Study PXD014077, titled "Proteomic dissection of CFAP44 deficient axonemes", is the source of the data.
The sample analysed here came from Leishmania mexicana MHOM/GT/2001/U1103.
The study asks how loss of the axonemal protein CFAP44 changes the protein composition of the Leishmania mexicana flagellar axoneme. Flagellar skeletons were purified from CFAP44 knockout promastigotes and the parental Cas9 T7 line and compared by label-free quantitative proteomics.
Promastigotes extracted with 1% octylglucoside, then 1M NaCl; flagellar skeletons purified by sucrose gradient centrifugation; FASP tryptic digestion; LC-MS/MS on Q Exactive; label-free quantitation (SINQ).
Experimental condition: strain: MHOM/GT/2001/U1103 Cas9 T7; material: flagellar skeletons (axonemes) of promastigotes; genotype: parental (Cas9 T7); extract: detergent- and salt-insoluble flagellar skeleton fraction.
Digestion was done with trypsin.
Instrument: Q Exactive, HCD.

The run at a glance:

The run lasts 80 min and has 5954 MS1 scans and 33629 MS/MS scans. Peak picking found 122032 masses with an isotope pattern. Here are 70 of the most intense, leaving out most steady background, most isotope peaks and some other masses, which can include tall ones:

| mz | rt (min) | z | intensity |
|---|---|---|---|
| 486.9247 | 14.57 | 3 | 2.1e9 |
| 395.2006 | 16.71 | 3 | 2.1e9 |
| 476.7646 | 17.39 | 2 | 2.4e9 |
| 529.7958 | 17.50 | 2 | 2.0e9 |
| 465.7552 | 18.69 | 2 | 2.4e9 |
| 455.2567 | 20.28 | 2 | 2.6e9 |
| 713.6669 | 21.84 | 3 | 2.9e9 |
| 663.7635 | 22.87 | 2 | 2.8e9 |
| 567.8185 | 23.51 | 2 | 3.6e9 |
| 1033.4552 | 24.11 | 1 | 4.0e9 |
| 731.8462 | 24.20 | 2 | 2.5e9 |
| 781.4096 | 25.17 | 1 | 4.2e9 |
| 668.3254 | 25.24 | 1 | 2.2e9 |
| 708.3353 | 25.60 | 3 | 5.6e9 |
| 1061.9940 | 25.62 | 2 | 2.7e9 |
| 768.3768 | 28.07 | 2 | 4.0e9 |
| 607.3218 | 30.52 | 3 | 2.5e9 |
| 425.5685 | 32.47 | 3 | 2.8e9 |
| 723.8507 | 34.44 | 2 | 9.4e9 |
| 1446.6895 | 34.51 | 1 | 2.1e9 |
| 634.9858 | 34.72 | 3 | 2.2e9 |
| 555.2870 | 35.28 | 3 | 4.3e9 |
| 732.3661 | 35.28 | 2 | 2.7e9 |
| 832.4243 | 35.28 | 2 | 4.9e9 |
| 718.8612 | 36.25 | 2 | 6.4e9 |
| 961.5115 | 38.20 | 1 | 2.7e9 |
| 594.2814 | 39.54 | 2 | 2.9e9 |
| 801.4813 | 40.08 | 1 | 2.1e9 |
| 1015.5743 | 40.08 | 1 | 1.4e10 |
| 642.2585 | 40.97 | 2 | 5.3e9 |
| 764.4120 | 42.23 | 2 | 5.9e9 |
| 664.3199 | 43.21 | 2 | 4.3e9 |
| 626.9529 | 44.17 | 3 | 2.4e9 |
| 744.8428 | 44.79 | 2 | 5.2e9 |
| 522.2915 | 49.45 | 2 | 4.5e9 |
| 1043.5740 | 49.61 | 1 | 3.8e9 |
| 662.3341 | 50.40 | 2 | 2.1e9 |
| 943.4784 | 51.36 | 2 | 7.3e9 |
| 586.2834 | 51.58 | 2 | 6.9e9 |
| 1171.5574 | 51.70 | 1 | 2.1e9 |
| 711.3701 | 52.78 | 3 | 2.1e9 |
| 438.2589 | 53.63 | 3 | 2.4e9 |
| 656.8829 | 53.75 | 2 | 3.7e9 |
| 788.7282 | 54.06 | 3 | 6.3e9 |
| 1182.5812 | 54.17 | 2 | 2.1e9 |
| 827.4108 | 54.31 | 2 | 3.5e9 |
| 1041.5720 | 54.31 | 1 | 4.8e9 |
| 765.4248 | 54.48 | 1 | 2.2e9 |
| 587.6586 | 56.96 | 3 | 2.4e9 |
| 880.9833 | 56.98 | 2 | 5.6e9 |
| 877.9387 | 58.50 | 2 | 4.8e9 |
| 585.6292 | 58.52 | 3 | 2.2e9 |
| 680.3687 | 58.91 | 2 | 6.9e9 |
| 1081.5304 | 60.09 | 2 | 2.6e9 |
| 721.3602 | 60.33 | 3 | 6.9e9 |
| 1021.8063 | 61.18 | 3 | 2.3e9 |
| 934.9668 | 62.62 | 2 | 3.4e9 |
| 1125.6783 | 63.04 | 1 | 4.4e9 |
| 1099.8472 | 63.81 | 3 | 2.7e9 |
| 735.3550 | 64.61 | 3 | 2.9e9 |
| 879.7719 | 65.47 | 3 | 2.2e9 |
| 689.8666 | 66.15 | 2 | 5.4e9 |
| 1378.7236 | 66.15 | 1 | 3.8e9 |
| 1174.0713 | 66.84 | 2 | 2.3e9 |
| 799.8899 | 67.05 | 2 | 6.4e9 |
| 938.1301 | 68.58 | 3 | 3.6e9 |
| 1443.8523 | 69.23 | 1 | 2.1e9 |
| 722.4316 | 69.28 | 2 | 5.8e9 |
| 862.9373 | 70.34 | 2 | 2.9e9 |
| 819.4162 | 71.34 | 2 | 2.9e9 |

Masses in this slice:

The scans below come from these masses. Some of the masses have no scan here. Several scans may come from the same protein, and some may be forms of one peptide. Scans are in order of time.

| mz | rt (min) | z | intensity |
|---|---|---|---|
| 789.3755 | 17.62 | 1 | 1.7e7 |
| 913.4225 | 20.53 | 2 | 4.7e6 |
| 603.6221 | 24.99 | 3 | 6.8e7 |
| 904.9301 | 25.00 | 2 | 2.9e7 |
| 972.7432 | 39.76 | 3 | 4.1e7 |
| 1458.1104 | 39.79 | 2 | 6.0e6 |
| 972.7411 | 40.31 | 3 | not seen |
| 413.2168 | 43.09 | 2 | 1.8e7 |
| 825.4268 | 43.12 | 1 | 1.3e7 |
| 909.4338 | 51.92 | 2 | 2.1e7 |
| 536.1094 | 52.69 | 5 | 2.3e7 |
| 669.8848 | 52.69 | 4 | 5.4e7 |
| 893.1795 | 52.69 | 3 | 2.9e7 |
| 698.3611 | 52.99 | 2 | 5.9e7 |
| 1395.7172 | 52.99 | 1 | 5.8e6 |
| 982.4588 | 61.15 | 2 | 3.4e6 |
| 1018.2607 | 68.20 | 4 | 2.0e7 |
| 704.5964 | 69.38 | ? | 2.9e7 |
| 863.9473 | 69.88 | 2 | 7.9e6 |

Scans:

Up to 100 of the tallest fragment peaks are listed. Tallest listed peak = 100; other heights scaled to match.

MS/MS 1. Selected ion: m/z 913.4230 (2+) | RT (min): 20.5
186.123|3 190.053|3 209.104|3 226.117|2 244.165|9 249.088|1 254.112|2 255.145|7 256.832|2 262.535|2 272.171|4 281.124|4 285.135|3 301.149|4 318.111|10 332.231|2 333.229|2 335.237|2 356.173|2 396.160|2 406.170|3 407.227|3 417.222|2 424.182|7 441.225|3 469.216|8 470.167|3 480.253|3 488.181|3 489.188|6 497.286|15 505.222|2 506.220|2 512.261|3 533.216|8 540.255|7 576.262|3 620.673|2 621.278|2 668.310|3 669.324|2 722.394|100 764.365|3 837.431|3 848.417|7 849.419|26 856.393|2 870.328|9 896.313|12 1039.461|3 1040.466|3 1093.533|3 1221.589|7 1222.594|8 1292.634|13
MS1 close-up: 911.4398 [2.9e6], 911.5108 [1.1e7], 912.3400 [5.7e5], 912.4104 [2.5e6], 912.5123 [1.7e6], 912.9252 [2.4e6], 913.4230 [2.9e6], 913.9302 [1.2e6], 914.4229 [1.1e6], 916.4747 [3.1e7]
Labelled peaks: {"int(HA)": 209.104, "int(PQ)": 226.117, "b2": 249.088, "y2-NH3": 255.145, "y2": 272.171, "int(FH)": 285.135, "int(FHA)": 356.173, "b3": 396.160, "b4-CH4SO": 469.216, "y4-NH3": 480.253, "y4": 497.286, "a4": 505.222, "a4 13C": 506.220, "b4": 533.216, "b5-CH4SO": 540.255, "b6-CH4SO": 668.310, "y7": 722.394, "y8": 837.431, "b9-CH4SO": 1039.461, "b9-CH4SO 13C": 1040.466, "y10": 1093.533, "y11": 1221.589, "y11 13C": 1222.594, "y12": 1292.634}
ID: M[Oxidation]TFHAQQQDPGAPQPR at M+1
Assignment confidence: 0.99
Next best: none close

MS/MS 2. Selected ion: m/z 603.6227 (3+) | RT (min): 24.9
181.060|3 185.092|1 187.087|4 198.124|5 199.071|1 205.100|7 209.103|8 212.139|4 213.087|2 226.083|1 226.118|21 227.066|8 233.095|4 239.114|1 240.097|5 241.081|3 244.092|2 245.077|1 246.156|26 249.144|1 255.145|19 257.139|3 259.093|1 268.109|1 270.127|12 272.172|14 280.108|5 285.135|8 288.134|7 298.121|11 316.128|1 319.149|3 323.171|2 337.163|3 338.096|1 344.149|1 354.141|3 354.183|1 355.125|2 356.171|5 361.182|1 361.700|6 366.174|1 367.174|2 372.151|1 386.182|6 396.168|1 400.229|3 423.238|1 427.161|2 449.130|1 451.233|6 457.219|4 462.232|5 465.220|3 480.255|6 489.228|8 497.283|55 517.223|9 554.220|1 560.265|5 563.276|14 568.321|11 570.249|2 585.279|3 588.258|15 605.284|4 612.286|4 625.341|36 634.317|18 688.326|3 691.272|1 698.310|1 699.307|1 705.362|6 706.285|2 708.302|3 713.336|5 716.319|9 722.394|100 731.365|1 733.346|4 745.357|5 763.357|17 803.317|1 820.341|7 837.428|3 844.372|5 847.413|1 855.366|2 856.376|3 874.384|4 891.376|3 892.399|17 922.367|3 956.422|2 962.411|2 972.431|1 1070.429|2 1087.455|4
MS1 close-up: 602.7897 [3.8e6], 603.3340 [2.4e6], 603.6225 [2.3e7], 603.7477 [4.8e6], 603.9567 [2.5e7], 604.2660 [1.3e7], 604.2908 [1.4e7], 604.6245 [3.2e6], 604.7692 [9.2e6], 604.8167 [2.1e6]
Labelled peaks: {"int(DP-CO)": 185.092, "int(PQ-CO)": 198.124, "a2": 205.100, "int(HA)": 209.103, "int(DP)": 213.087, "int(PQ)": 226.118, "b2": 233.095, "int(QD)": 244.092, "y4^2": 249.144, "y2-NH3": 255.145, "int(FH-CO)": 257.139, "y2": 272.172, "int(FH)": 285.135, "int(PQP)": 323.171, "int(HAQ)": 337.163, "int(FHA)": 356.171, "y7^2": 361.700, "int(QQD)": 372.151, "int(TFH)": 386.182, "y3": 400.229, "int(PGAPQ)": 451.233, "int(TFHA)": 457.219, "int(HAQQ)": 465.220, "y4-NH3": 480.255, "a4": 489.228, "y4": 497.283, "b4": 517.223, "a5": 560.265, "y5": 568.321, "b5-H2O": 570.249, "b5": 588.258, "y6": 625.341, "a6": 688.326, "b6-H2O": 698.310, "y7-NH3": 705.362, "b6": 716.319, "y7": 722.394, "y8": 837.428, "b7": 844.372, "b8": 972.431, "b9-NH3": 1070.429, "b9": 1087.455}
ID: MTFHAQQQDPGAPQPR
Assignment confidence: 0.99
Next best: none close

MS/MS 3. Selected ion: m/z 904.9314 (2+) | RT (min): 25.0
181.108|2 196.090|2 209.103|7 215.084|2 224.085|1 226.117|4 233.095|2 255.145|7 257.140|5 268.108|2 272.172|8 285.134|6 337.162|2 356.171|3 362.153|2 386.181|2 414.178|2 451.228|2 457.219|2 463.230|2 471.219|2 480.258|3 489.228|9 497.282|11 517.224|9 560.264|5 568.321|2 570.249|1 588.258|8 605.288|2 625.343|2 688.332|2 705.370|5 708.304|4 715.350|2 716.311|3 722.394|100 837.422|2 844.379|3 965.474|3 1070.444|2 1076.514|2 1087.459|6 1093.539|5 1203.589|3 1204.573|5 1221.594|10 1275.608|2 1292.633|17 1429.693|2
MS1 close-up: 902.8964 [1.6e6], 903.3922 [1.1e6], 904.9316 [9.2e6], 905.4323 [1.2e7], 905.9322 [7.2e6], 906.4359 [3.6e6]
Same neutral mass as scan 2, at another charge and at about the same time. The peaks in common include that scan's b7, b9, y2, y4, y5, y6, y7 and y8.
Labelled peaks: {"int(HA-CO)": 181.108, "int(HA)": 209.103, "b2-H2O": 215.084, "int(PQ)": 226.117, "b2": 233.095, "y2-NH3": 255.145, "int(FH-CO)": 257.140, "y2": 272.172, "int(FH)": 285.134, "int(HAQ)": 337.162, "int(FHA)": 356.171, "b3-H2O": 362.153, "int(TFH)": 386.181, "int(PGAPQ)": 451.228, "int(TFHA)": 457.219, "y4-NH3": 480.258, "a4": 489.228, "y4": 497.282, "b4": 517.224, "a5": 560.264, "y5": 568.321, "b5-H2O": 570.249, "b5": 588.258, "y6": 625.343, "y7-NH3": 705.370, "y13^2": 715.350, "b6": 716.311, "y7": 722.394, "y8": 837.422, "b7": 844.379, "y9": 965.474, "b9-NH3": 1070.444, "y10-NH3": 1076.514, "b9": 1087.459, "y10": 1093.539, "y11-H2O": 1203.589, "y11-NH3": 1204.573, "y11": 1221.594, "y12-NH3": 1275.608, "y12": 1292.633, "y13": 1429.693}
ID: MTFHAQQQDPGAPQPR
Assignment confidence: 0.99
Next best: none close

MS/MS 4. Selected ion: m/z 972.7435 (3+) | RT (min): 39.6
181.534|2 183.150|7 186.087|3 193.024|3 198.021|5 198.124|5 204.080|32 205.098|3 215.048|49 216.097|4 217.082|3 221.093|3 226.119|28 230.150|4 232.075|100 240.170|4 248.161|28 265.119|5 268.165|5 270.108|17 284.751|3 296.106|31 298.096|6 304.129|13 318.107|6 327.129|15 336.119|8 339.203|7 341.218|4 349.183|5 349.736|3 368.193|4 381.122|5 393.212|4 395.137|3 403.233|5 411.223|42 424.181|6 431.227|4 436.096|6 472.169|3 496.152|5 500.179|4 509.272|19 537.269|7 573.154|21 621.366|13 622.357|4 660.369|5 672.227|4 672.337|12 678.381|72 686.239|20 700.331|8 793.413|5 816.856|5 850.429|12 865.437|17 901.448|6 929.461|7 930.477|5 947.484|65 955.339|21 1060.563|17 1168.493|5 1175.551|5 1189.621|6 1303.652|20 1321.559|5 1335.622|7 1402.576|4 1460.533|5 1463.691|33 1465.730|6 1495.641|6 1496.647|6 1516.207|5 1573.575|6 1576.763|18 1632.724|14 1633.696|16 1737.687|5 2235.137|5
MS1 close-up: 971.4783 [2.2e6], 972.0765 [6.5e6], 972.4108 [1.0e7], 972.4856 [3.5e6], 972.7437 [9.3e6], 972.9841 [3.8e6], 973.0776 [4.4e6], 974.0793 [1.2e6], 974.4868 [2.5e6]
Labelled peaks: {"int(NA)": 186.087, "a2": 204.080, "int(TN)": 216.097, "int(SE)": 217.082, "int(YG)": 221.093, "y2-H2O": 230.150, "b2": 232.075, "y2": 248.161, "int(YT)": 265.119, "int(LPG)": 268.165, "int(PGD)": 270.108, "int(HC[Carbamidomethyl])": 298.096, "int(PGDG)": 327.129, "int(YGD)": 336.119, "int(C[Carbamidomethyl]YG)": 381.122, "y3-H2O": 393.212, "b3": 395.137, "y3": 411.223, "int(PGDGP)": 424.181, "int(GPIY)": 431.227, "int(C[Carbamidomethyl]C[Carbamidomethyl]D)": 436.096, "int(C[Carbamidomethyl]YGD)": 496.152, "int(PGDGPI)": 537.269, "int(HC[Carbamidomethyl]C[Carbamidomethyl]D)": 573.154, "y5": 621.366, "y6-H2O": 660.369, "y6": 678.381, "y7": 793.413, "y14^2": 816.856, "y8": 850.429, "y9-H2O": 929.461, "y9": 947.484, "y10": 1060.563, "y12": 1335.622, "y13": 1495.641, "y13 13C": 1496.647, "y14": 1632.724}
ID: AC[Carbamidomethyl]YGDSETNNAVHC[Carbamidomethyl]C[Carbamidomethyl]DLPGDGPIYTK at M+2
Assignment confidence: 0.90
Next best: none close

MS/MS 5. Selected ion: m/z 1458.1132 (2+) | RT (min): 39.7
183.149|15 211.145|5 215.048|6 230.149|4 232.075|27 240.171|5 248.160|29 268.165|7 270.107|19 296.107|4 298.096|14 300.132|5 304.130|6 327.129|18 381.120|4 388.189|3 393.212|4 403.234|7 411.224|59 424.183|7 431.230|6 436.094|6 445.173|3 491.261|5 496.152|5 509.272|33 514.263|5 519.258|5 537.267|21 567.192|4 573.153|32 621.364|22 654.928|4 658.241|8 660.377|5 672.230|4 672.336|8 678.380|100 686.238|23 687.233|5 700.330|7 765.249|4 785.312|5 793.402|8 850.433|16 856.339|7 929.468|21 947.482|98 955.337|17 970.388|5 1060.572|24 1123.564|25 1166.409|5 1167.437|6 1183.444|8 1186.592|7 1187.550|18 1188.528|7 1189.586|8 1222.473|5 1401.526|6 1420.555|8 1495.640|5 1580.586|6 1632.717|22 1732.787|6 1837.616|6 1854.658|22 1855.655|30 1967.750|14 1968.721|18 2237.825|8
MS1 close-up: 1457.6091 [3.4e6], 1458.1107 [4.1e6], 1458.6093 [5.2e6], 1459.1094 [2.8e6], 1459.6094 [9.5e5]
Labelled peaks: {"int(LP-CO)": 183.149, "int(LP)": 211.145, "y2-H2O": 230.149, "b2": 232.075, "y2": 248.160, "int(LPG)": 268.165, "int(PGD)": 270.107, "int(HC[Carbamidomethyl])": 298.096, "int(PGDG)": 327.129, "y3-H2O": 393.212, "y3": 411.224, "int(PGDGP)": 424.183, "int(GPIY)": 431.230, "int(C[Carbamidomethyl]C[Carbamidomethyl]D)": 436.094, "int(C[Carbamidomethyl]YGD)": 496.152, "int(PGDGPI)": 537.267, "b5": 567.192, "int(HC[Carbamidomethyl]C[Carbamidomethyl]D)": 573.153, "y5": 621.364, "y6-H2O": 660.377, "y6": 678.380, "b7-H2O": 765.249, "y7": 793.402, "y8": 850.433, "y9-H2O": 929.468, "y9": 947.482, "y10": 1060.572, "b11-H2O": 1166.409, "b13": 1420.555, "y13": 1495.640, "b14": 1580.586, "y14": 1632.717, "b16-H2O": 1837.616, "b16": 1855.655, "b17": 1968.721, "b20": 2237.825}
ID: AC[Carbamidomethyl]YGDSETNN[Deamidated]AVHC[Carbamidomethyl]C[Carbamidomethyl]DLPGDGPIYTK
Assignment confidence: 0.35
Next best: AC[Carbamidomethyl]YGDSETNNAVHC[Carbamidomethyl]C[Carbamidomethyl]DLPGDGPIYTK at M+1 (prob. 0.30); AC[Carbamidomethyl]YGDSETN[Deamidated]NAVHC[Carbamidomethyl]C[Carbamidomethyl]DLPGDGPIYTK (prob. 0.25)
The extra dalton could be deamidation or an isotope peak.

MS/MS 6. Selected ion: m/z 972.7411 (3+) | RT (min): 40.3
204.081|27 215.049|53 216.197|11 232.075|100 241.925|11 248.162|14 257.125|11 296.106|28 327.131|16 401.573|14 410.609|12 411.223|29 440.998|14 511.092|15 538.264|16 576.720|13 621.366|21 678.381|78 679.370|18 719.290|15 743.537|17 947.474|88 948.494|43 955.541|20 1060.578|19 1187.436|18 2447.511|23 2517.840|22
Labelled peaks: {"a2": 204.081, "b2": 232.075, "y2": 248.162, "int(PGDG)": 327.131, "y3": 411.223, "y5": 621.366, "y6": 678.381, "y9": 947.474, "y10": 1060.578, "b22-NH3^2": 1187.436}
ID: AC[Carbamidomethyl]YGDSETNNAVHC[Carbamidomethyl]C[Carbamidomethyl]DLPGDGPIYTK at M+2
Assignment confidence: 0.65
Next best: AC[Carbamidomethyl]YGDSETNN[Deamidated]AVHC[Carbamidomethyl]C[Carbamidomethyl]DLPGDGPIYTK at M+1 (prob. 0.15); AC[Carbamidomethyl]YGDSETN[Deamidated]NAVHC[Carbamidomethyl]C[Carbamidomethyl]DLPGDGPIYTK at M+1 (prob. 0.15)
The extra dalton could be deamidation or an isotope peak.

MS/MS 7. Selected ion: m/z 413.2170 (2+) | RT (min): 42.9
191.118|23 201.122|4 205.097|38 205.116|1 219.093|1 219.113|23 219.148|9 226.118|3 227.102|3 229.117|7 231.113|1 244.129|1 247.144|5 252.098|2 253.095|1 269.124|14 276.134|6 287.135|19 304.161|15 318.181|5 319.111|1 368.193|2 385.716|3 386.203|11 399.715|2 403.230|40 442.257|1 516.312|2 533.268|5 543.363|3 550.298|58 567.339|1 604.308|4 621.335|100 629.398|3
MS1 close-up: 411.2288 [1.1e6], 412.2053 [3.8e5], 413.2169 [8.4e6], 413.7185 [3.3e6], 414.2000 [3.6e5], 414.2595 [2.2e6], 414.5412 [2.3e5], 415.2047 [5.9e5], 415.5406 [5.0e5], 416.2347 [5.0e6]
Labelled peaks: {"int(FA-CO)": 191.118, "int(VE-CO)": 201.122, "b2": 205.097, "int(FA)": 219.113, "int(FV-CO)": 219.148, "int(VE)": 229.117, "int(FV)": 247.144, "b3": 276.134, "y2-NH3": 287.135, "y2": 304.161, "int(AFV)": 318.181, "y3-NH3": 386.203, "y3": 403.230, "y4-NH3": 533.268, "y4": 550.298, "y5-NH3": 604.308, "y5": 621.335}
ID: GFAFVER
Assignment confidence: 0.99
Next best: none close

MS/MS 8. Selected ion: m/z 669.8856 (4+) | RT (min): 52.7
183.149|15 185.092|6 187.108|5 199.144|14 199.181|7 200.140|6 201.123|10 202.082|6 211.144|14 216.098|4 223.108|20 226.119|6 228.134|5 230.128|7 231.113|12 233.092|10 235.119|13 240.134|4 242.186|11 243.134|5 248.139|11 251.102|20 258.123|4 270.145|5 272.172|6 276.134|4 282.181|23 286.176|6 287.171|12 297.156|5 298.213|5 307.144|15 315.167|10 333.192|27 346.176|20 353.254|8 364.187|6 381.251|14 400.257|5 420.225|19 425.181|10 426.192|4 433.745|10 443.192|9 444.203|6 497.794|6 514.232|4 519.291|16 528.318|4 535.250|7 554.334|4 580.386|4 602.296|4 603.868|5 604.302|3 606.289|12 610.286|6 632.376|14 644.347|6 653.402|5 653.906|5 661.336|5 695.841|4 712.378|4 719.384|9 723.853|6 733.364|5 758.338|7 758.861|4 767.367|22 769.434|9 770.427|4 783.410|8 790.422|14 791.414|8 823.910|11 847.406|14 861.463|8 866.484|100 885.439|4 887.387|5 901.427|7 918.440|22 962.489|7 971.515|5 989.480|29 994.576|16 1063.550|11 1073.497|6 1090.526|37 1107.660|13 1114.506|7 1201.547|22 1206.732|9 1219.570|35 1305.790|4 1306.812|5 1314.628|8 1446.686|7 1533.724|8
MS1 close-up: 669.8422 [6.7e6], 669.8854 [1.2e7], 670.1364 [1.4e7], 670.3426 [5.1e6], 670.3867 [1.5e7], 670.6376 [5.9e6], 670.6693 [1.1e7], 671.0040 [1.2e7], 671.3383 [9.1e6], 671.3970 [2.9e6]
Labelled peaks: {"b2": 200.140, "b6-NH3^2": 282.181, "int(SVV)": 286.176, "int(VVV)": 298.213, "y3": 333.192, "int(PLAV)": 381.251, "y4": 420.225, "y8^2": 433.745, "y9^2": 497.794, "y5": 519.291, "int(PLAVF)": 528.318, "y10^2": 554.334, "b6": 580.386, "y11^2": 603.868, "y6": 632.376, "y12^2": 653.402, "y12^2 13C": 653.906, "y7": 769.434, "y8": 866.484, "y9": 994.576, "y10": 1107.660, "y11": 1206.732, "y12": 1305.790}
ID: AKPLAVFN[Deamidated]GANTSVVVLKPHLVSTGR
Assignment confidence: 0.75
Next best: AKPLAVFNGAN[Deamidated]TSVVVLKPHLVSTGR (prob. 0.15)

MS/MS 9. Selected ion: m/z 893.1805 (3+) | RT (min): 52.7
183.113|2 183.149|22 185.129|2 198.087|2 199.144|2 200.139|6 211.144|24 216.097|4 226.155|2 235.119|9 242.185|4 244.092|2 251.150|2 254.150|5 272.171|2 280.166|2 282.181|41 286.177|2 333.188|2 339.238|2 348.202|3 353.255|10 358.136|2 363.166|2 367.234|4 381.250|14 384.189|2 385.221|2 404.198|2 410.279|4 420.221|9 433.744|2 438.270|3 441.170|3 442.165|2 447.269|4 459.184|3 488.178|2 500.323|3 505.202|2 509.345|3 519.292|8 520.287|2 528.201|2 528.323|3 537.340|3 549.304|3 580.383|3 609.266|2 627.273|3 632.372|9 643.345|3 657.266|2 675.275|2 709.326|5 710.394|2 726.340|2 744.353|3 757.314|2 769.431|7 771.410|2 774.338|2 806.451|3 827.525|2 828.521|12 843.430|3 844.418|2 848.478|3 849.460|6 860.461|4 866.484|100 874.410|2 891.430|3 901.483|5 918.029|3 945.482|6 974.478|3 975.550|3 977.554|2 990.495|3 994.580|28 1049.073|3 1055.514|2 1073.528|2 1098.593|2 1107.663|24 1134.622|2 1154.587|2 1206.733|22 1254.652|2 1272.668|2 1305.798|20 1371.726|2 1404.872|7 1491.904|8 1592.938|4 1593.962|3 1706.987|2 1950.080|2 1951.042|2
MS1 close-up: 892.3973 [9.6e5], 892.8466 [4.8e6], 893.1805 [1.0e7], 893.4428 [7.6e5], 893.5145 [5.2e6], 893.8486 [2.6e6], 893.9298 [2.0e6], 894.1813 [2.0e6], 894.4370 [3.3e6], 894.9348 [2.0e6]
Labelled peaks: {"b2-NH3": 183.113, "int(PL-CO)": 183.149, "int(LA)": 185.129, "int(NT-H2O)": 198.087, "int(VV)": 199.144, "b2": 200.139, "int(PL)": 211.144, "int(NT)": 216.097, "int(KP)": 226.155, "int(PH)": 235.119, "int(LK)": 242.185, "int(N[Deamidated]GA)": 244.092, "int(HL)": 251.150, "b3-NH3": 280.166, "b6-NH3^2": 282.181, "int(SVV)": 286.177, "y3": 333.188, "int(KPL)": 339.238, "int(PHL)": 348.202, "int(N[Deamidated]GAN)": 358.136, "int(PLAV)": 381.250, "y7^2": 385.221, "b4": 410.279, "y4": 420.221, "y8^2": 433.744, "int(PHLV)": 447.269, "y5": 519.292, "b6": 580.383, "y6": 632.372, "int(PLAVFN[Deamidated])": 643.345, "y7": 769.431, "y8-H2O": 848.478, "y8-NH3": 849.460, "y8": 866.484, "y18^2": 918.029, "y19^2": 975.550, "y9-NH3": 977.554, "y9": 994.580, "y20^2": 1049.073, "y10": 1107.663, "y11": 1206.733, "b13-H2O": 1254.652, "b13": 1272.668, "y12": 1305.798, "b14": 1371.726, "y13": 1404.872, "y14": 1491.904, "y15": 1592.938, "y16": 1706.987, "y19": 1950.080}
ID: AKPLAVFN[Deamidated]GANTSVVVLKPHLVSTGR at M+1
Assignment confidence: 0.90
Next best: none close

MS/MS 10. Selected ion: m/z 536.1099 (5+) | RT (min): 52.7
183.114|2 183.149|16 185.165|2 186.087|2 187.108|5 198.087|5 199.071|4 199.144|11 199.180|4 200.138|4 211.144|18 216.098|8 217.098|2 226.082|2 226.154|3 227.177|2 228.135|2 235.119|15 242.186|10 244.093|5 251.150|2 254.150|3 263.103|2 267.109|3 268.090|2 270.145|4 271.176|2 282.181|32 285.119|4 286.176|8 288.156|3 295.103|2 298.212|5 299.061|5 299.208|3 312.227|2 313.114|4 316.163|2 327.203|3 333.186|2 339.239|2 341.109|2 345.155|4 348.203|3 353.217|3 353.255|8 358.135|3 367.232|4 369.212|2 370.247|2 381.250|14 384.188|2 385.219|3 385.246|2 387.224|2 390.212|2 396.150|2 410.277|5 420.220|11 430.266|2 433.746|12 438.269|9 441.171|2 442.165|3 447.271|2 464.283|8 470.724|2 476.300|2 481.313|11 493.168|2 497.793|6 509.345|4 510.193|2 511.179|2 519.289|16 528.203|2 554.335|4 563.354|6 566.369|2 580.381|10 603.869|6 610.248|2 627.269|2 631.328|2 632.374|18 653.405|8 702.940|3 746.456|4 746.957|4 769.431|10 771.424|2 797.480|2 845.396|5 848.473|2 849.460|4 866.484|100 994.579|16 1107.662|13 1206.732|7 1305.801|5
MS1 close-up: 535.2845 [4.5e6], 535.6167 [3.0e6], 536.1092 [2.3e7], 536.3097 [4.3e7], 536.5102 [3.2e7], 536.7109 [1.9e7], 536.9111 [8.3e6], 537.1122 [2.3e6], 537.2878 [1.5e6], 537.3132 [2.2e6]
Labelled peaks: {"b2-NH3": 183.114, "int(PL-CO)": 183.149, "int(AN)": 186.087, "int(SV)": 187.108, "int(NT-H2O)": 198.087, "int(VV)": 199.144, "b2": 200.138, "int(PL)": 211.144, "int(NT)": 216.098, "int(KP)": 226.154, "int(PH)": 235.119, "int(LK)": 242.186, "int(N[Deamidated]GA)": 244.093, "int(HL)": 251.150, "int(FN[Deamidated])": 263.103, "int(TSV-H2O)": 270.145, "b6-NH3^2": 282.181, "int(SVV)": 286.176, "int(TSV)": 288.156, "int(VVV)": 298.212, "int(VVL)": 312.227, "y3-NH3": 316.163, "y3": 333.186, "int(KPL)": 339.239, "int(PHL)": 348.203, "int(N[Deamidated]GAN)": 358.135, "int(PLAV)": 381.250, "y7^2": 385.219, "int(SVVV)": 385.246, "int(TSVV)": 387.224, "b4": 410.277, "y4": 420.220, "y8^2": 433.746, "int(PHLV)": 447.271, "b5-NH3": 464.283, "int(LKPH)": 476.300, "b5": 481.313, "y9^2": 497.793, "y5": 519.289, "y10^2": 554.335, "b6-NH3": 563.354, "b6": 580.381, "y11^2": 603.869, "y6": 632.374, "y12^2": 653.405, "y13^2": 702.940, "y14^2": 746.456, "y14^2 13C": 746.957, "y7": 769.431, "y8-H2O": 848.473, "y8-NH3": 849.460, "y8": 866.484, "y9": 994.579, "y10": 1107.662, "y11": 1206.732, "y12": 1305.801}
ID: AKPLAVFN[Deamidated]GANTSVVVLKPHLVSTGR
Assignment confidence: 0.70
Next best: AKPLAVFNGAN[Deamidated]TSVVVLKPHLVSTGR (prob. 0.15)

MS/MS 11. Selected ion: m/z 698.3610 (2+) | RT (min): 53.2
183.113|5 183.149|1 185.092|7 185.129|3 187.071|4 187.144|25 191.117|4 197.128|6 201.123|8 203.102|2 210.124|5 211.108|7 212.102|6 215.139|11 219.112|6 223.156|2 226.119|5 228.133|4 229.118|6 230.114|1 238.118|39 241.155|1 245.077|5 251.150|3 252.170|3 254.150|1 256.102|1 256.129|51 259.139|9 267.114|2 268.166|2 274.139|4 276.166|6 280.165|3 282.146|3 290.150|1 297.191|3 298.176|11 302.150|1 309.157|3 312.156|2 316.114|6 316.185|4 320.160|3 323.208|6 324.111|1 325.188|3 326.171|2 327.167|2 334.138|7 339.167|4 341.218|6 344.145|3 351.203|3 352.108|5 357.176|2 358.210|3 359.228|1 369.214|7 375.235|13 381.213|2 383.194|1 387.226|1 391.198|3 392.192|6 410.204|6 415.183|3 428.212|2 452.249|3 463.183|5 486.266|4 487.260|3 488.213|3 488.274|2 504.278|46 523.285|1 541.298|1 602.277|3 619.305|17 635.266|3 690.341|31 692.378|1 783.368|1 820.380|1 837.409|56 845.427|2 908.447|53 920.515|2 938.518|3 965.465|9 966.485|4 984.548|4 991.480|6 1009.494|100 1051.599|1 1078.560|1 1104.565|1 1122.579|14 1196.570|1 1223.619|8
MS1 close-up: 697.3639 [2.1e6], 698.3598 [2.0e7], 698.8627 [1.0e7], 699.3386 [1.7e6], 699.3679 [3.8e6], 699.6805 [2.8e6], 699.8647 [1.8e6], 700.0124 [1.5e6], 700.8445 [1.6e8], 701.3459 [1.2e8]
Labelled peaks: {"int(VT-H2O)": 183.113, "int(TT-H2O)": 185.092, "int(AD)": 187.071, "int(TI-CO)": 187.144, "int(AF-CO)": 191.117, "int(TI-H2O)": 197.128, "int(VT)": 201.123, "int(TT)": 203.102, "int(EV-H2O)": 211.108, "int(TI)": 215.139, "int(AF)": 219.112, "int(EV)": 229.118, "int(DE)": 245.077, "b3-H2O": 256.129, "y2-NH3": 259.139, "b3": 274.139, "y2": 276.166, "int(AFA)": 290.150, "int(TTI-H2O)": 298.176, "int(TAF-H2O)": 302.150, "int(ADE)": 316.114, "int(TTI)": 316.185, "int(TAF)": 320.160, "int(FAD)": 334.138, "int(DEV)": 344.145, "y3-NH3": 358.210, "a4": 359.228, "b4-H2O": 369.214, "y3": 375.235, "b4": 387.226, "int(TAFA)": 391.198, "y7-H2O^2": 410.204, "int(ADEV)": 415.183, "int(FADE)": 463.183, "y4-H2O": 486.266, "b5": 488.274, "y4": 504.278, "b6-H2O": 541.298, "y5-NH3": 602.277, "y5": 619.305, "y6": 690.341, "y7-NH3": 820.380, "y7": 837.409, "y8": 908.447, "y9-H2O": 991.480, "y9": 1009.494, "y10-H2O": 1104.565, "y10": 1122.579, "y11": 1223.619}
ID: ATTITAFADEVTR
Assignment confidence: 0.99
Next best: none close

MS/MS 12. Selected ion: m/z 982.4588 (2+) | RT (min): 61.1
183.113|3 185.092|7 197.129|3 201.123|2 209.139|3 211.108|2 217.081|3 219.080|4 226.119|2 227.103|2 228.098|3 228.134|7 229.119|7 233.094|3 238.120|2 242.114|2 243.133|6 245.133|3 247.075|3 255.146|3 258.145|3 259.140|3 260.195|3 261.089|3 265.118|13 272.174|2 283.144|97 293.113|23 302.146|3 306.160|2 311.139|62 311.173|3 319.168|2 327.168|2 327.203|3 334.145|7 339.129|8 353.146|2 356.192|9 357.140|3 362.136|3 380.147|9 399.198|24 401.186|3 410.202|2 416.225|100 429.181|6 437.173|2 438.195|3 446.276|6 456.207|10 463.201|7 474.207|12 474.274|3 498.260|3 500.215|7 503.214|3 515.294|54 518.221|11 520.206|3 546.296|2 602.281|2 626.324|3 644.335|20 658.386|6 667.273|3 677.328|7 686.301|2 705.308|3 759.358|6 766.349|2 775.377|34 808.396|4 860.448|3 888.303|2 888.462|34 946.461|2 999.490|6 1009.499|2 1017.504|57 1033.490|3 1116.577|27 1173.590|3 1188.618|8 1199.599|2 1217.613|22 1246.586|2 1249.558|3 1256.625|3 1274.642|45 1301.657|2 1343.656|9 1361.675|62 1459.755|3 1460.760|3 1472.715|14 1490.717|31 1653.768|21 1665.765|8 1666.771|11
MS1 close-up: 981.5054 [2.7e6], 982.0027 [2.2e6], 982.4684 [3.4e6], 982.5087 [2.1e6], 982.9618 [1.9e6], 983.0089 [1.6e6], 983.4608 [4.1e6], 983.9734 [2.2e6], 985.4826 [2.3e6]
Labelled peaks: {"int(TV-H2O)": 183.113, "int(PS)": 185.092, "int(VP)": 197.129, "int(TV)": 201.123, "int(VE-H2O)": 211.108, "int(ES)": 217.081, "int(VE)": 229.119, "int(ME-CO)": 233.094, "int(PSG)": 242.114, "int(EL)": 243.133, "int(LM)": 245.133, "int(GTV)": 258.145, "int(ME)": 261.089, "int(YE-CO)": 265.118, "a2": 283.144, "int(YE)": 293.113, "y3-NH3": 302.146, "b2": 311.139, "int(YES-H2O)": 362.136, "int(YES)": 380.147, "y4-NH3": 399.198, "y4": 416.225, "b3": 474.207, "int(ELME)": 503.214, "y5": 515.294, "y6-H2O": 626.324, "y6": 644.335, "y7": 775.377, "y8": 888.462, "y9-H2O": 999.490, "y9": 1017.504, "y10": 1116.577, "y11-H2O": 1199.599, "y11": 1217.613, "y12-H2O": 1256.625, "y12": 1274.642, "y13-H2O": 1343.656, "y13": 1361.675, "y14-H2O": 1472.715, "y14": 1490.717, "y15": 1653.768}
ID: YFYESGTVELMEVPSGR
Assignment confidence: 0.99
Next best: none close

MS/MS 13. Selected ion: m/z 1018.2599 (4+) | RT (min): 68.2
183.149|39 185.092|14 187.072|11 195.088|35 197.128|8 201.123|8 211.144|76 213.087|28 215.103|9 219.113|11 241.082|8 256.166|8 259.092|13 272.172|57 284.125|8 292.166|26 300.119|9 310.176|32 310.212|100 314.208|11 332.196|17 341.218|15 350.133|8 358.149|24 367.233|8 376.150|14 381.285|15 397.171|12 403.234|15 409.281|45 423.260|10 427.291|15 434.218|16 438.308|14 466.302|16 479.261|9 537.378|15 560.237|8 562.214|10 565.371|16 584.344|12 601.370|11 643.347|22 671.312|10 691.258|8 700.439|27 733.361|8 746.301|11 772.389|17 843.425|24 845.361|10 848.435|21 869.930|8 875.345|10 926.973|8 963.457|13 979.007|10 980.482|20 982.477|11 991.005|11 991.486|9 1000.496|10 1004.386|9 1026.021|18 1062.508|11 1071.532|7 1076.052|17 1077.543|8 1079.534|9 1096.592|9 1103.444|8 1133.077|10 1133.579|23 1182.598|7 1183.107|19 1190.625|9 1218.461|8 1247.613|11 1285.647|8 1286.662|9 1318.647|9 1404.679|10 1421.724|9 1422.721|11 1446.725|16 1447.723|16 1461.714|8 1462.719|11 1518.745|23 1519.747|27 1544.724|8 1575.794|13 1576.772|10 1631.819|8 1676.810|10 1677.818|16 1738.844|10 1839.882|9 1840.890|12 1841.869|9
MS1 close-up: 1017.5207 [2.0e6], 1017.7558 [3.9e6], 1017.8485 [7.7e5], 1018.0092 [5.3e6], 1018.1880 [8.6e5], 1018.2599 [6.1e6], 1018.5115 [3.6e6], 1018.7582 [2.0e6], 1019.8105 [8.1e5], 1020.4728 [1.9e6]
Labelled peaks: no ion series assigned
ID: unassigned

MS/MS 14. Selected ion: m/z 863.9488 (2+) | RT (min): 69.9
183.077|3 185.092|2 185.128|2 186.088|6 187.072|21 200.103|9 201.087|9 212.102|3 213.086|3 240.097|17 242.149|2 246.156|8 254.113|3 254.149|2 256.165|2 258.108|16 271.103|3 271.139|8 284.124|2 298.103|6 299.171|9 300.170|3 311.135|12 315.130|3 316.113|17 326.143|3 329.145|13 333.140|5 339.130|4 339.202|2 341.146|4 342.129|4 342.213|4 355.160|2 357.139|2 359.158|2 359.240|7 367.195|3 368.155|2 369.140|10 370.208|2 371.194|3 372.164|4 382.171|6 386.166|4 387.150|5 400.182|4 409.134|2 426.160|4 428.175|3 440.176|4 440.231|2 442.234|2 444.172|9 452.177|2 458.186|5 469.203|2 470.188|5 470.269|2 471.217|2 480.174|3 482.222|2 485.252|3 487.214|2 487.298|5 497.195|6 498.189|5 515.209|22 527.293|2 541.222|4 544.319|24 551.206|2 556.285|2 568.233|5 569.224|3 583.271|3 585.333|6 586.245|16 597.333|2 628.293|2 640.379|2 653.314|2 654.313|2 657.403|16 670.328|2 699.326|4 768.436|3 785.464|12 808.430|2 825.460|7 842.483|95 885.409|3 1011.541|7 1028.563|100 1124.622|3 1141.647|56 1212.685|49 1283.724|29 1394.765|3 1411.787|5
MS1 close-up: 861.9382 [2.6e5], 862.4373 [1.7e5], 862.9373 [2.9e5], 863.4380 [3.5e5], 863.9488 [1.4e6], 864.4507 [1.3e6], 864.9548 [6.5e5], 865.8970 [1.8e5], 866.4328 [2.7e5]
Labelled peaks: {"int(AE-H2O)": 183.077, "int(AL)": 185.128, "int(GQ)": 186.088, "b2": 187.072, "int(QA)": 200.103, "int(AE)": 201.087, "int(EQ-H2O)": 240.097, "int(QL)": 242.149, "y2": 246.156, "int(AAL)": 256.165, "int(EQ)": 258.108, "int(QAA)": 271.139, "b3-H2O": 298.103, "int(GQL)": 299.171, "int(LW)": 300.170, "int(AEQ-H2O)": 311.135, "b3": 316.113, "int(AEQ)": 329.145, "y3-NH3": 342.213, "y3": 359.240, "int(GQLA)": 370.208, "int(WGQ)": 372.164, "int(AEQA)": 400.182, "b4-H2O": 426.160, "b4": 444.172, "y4-NH3": 470.269, "int(LWGQ)": 485.252, "a5": 487.214, "y4": 487.298, "b5-H2O": 497.195, "b5": 515.209, "y5-NH3": 527.293, "y5": 544.319, "b6-H2O": 568.233, "b6-NH3": 569.224, "b6": 586.245, "y6-NH3": 640.379, "y6": 657.403, "b7": 699.326, "y7-NH3": 768.436, "y7": 785.464, "y8-NH3": 825.460, "y8": 842.483, "b8": 885.409, "y9-NH3": 1011.541, "y9": 1028.563, "y10-NH3": 1124.622, "y10": 1141.647, "y11": 1212.685, "y12": 1283.724, "y13-NH3": 1394.765, "y13": 1411.787}
ID: DAEQAALWGQLGQLAR
Assignment confidence: 0.99
Next best: none close

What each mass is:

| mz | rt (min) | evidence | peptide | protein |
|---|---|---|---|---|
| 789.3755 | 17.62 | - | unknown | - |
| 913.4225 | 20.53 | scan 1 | M[Oxidation]TFHAQQQDPGAPQPR at M+1 | DM10 domain-containing protein (E9B587) |
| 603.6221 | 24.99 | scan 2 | MTFHAQQQDPGAPQPR | DM10 domain-containing protein (E9B587) |
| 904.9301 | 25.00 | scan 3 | MTFHAQQQDPGAPQPR | DM10 domain-containing protein (E9B587) |
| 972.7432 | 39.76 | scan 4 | AC[Carbamidomethyl]YGDSETNNAVHC[Carbamidomethyl]C[Carbamidomethyl]DLPGDGPIYTK at M+2 | DM10 domain-containing protein (E9B587) |
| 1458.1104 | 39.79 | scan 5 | AC[Carbamidomethyl]YGDSETNN[Deamidated]AVHC[Carbamidomethyl]C[Carbamidomethyl]DLPGDGPIYTK (uncertain) | DM10 domain-containing protein (E9B587) |
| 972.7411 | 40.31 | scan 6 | AC[Carbamidomethyl]YGDSETNNAVHC[Carbamidomethyl]C[Carbamidomethyl]DLPGDGPIYTK at M+2 (uncertain) | DM10 domain-containing protein (E9B587) |
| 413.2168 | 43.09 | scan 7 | GFAFVER | DM10 domain-containing protein (E9B587) |
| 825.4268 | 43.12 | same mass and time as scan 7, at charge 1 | GFAFVER | DM10 domain-containing protein (E9B587) |
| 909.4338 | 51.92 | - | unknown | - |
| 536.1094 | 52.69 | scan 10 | AKPLAVFN[Deamidated]GANTSVVVLKPHLVSTGR (uncertain) | DM10 domain-containing protein (E9B587) |
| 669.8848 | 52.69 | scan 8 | AKPLAVFN[Deamidated]GANTSVVVLKPHLVSTGR (uncertain) | DM10 domain-containing protein (E9B587) |
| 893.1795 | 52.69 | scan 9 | AKPLAVFN[Deamidated]GANTSVVVLKPHLVSTGR at M+1 | DM10 domain-containing protein (E9B587) |
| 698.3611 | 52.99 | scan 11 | ATTITAFADEVTR | DM10 domain-containing protein (E9B587) |
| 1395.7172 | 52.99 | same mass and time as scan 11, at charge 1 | ATTITAFADEVTR | DM10 domain-containing protein (E9B587) |
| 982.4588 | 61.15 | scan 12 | YFYESGTVELMEVPSGR | DM10 domain-containing protein (E9B587) |
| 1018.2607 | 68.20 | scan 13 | unknown | - |
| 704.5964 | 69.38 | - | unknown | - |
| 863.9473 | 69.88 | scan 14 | DAEQAALWGQLGQLAR | DM10 domain-containing protein (E9B587) |

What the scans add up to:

- Scans 1, 2, 3, 4, 5, 6, 7, 8, 9, 10, 11, 12 and 14: 7 peptides of DM10 domain-containing protein (LMXM_33_2980, E9B587). These scans cover residues 10-25, 31-47, 74-86, 164-170, 179-220 and 313-338 of its 343 residues.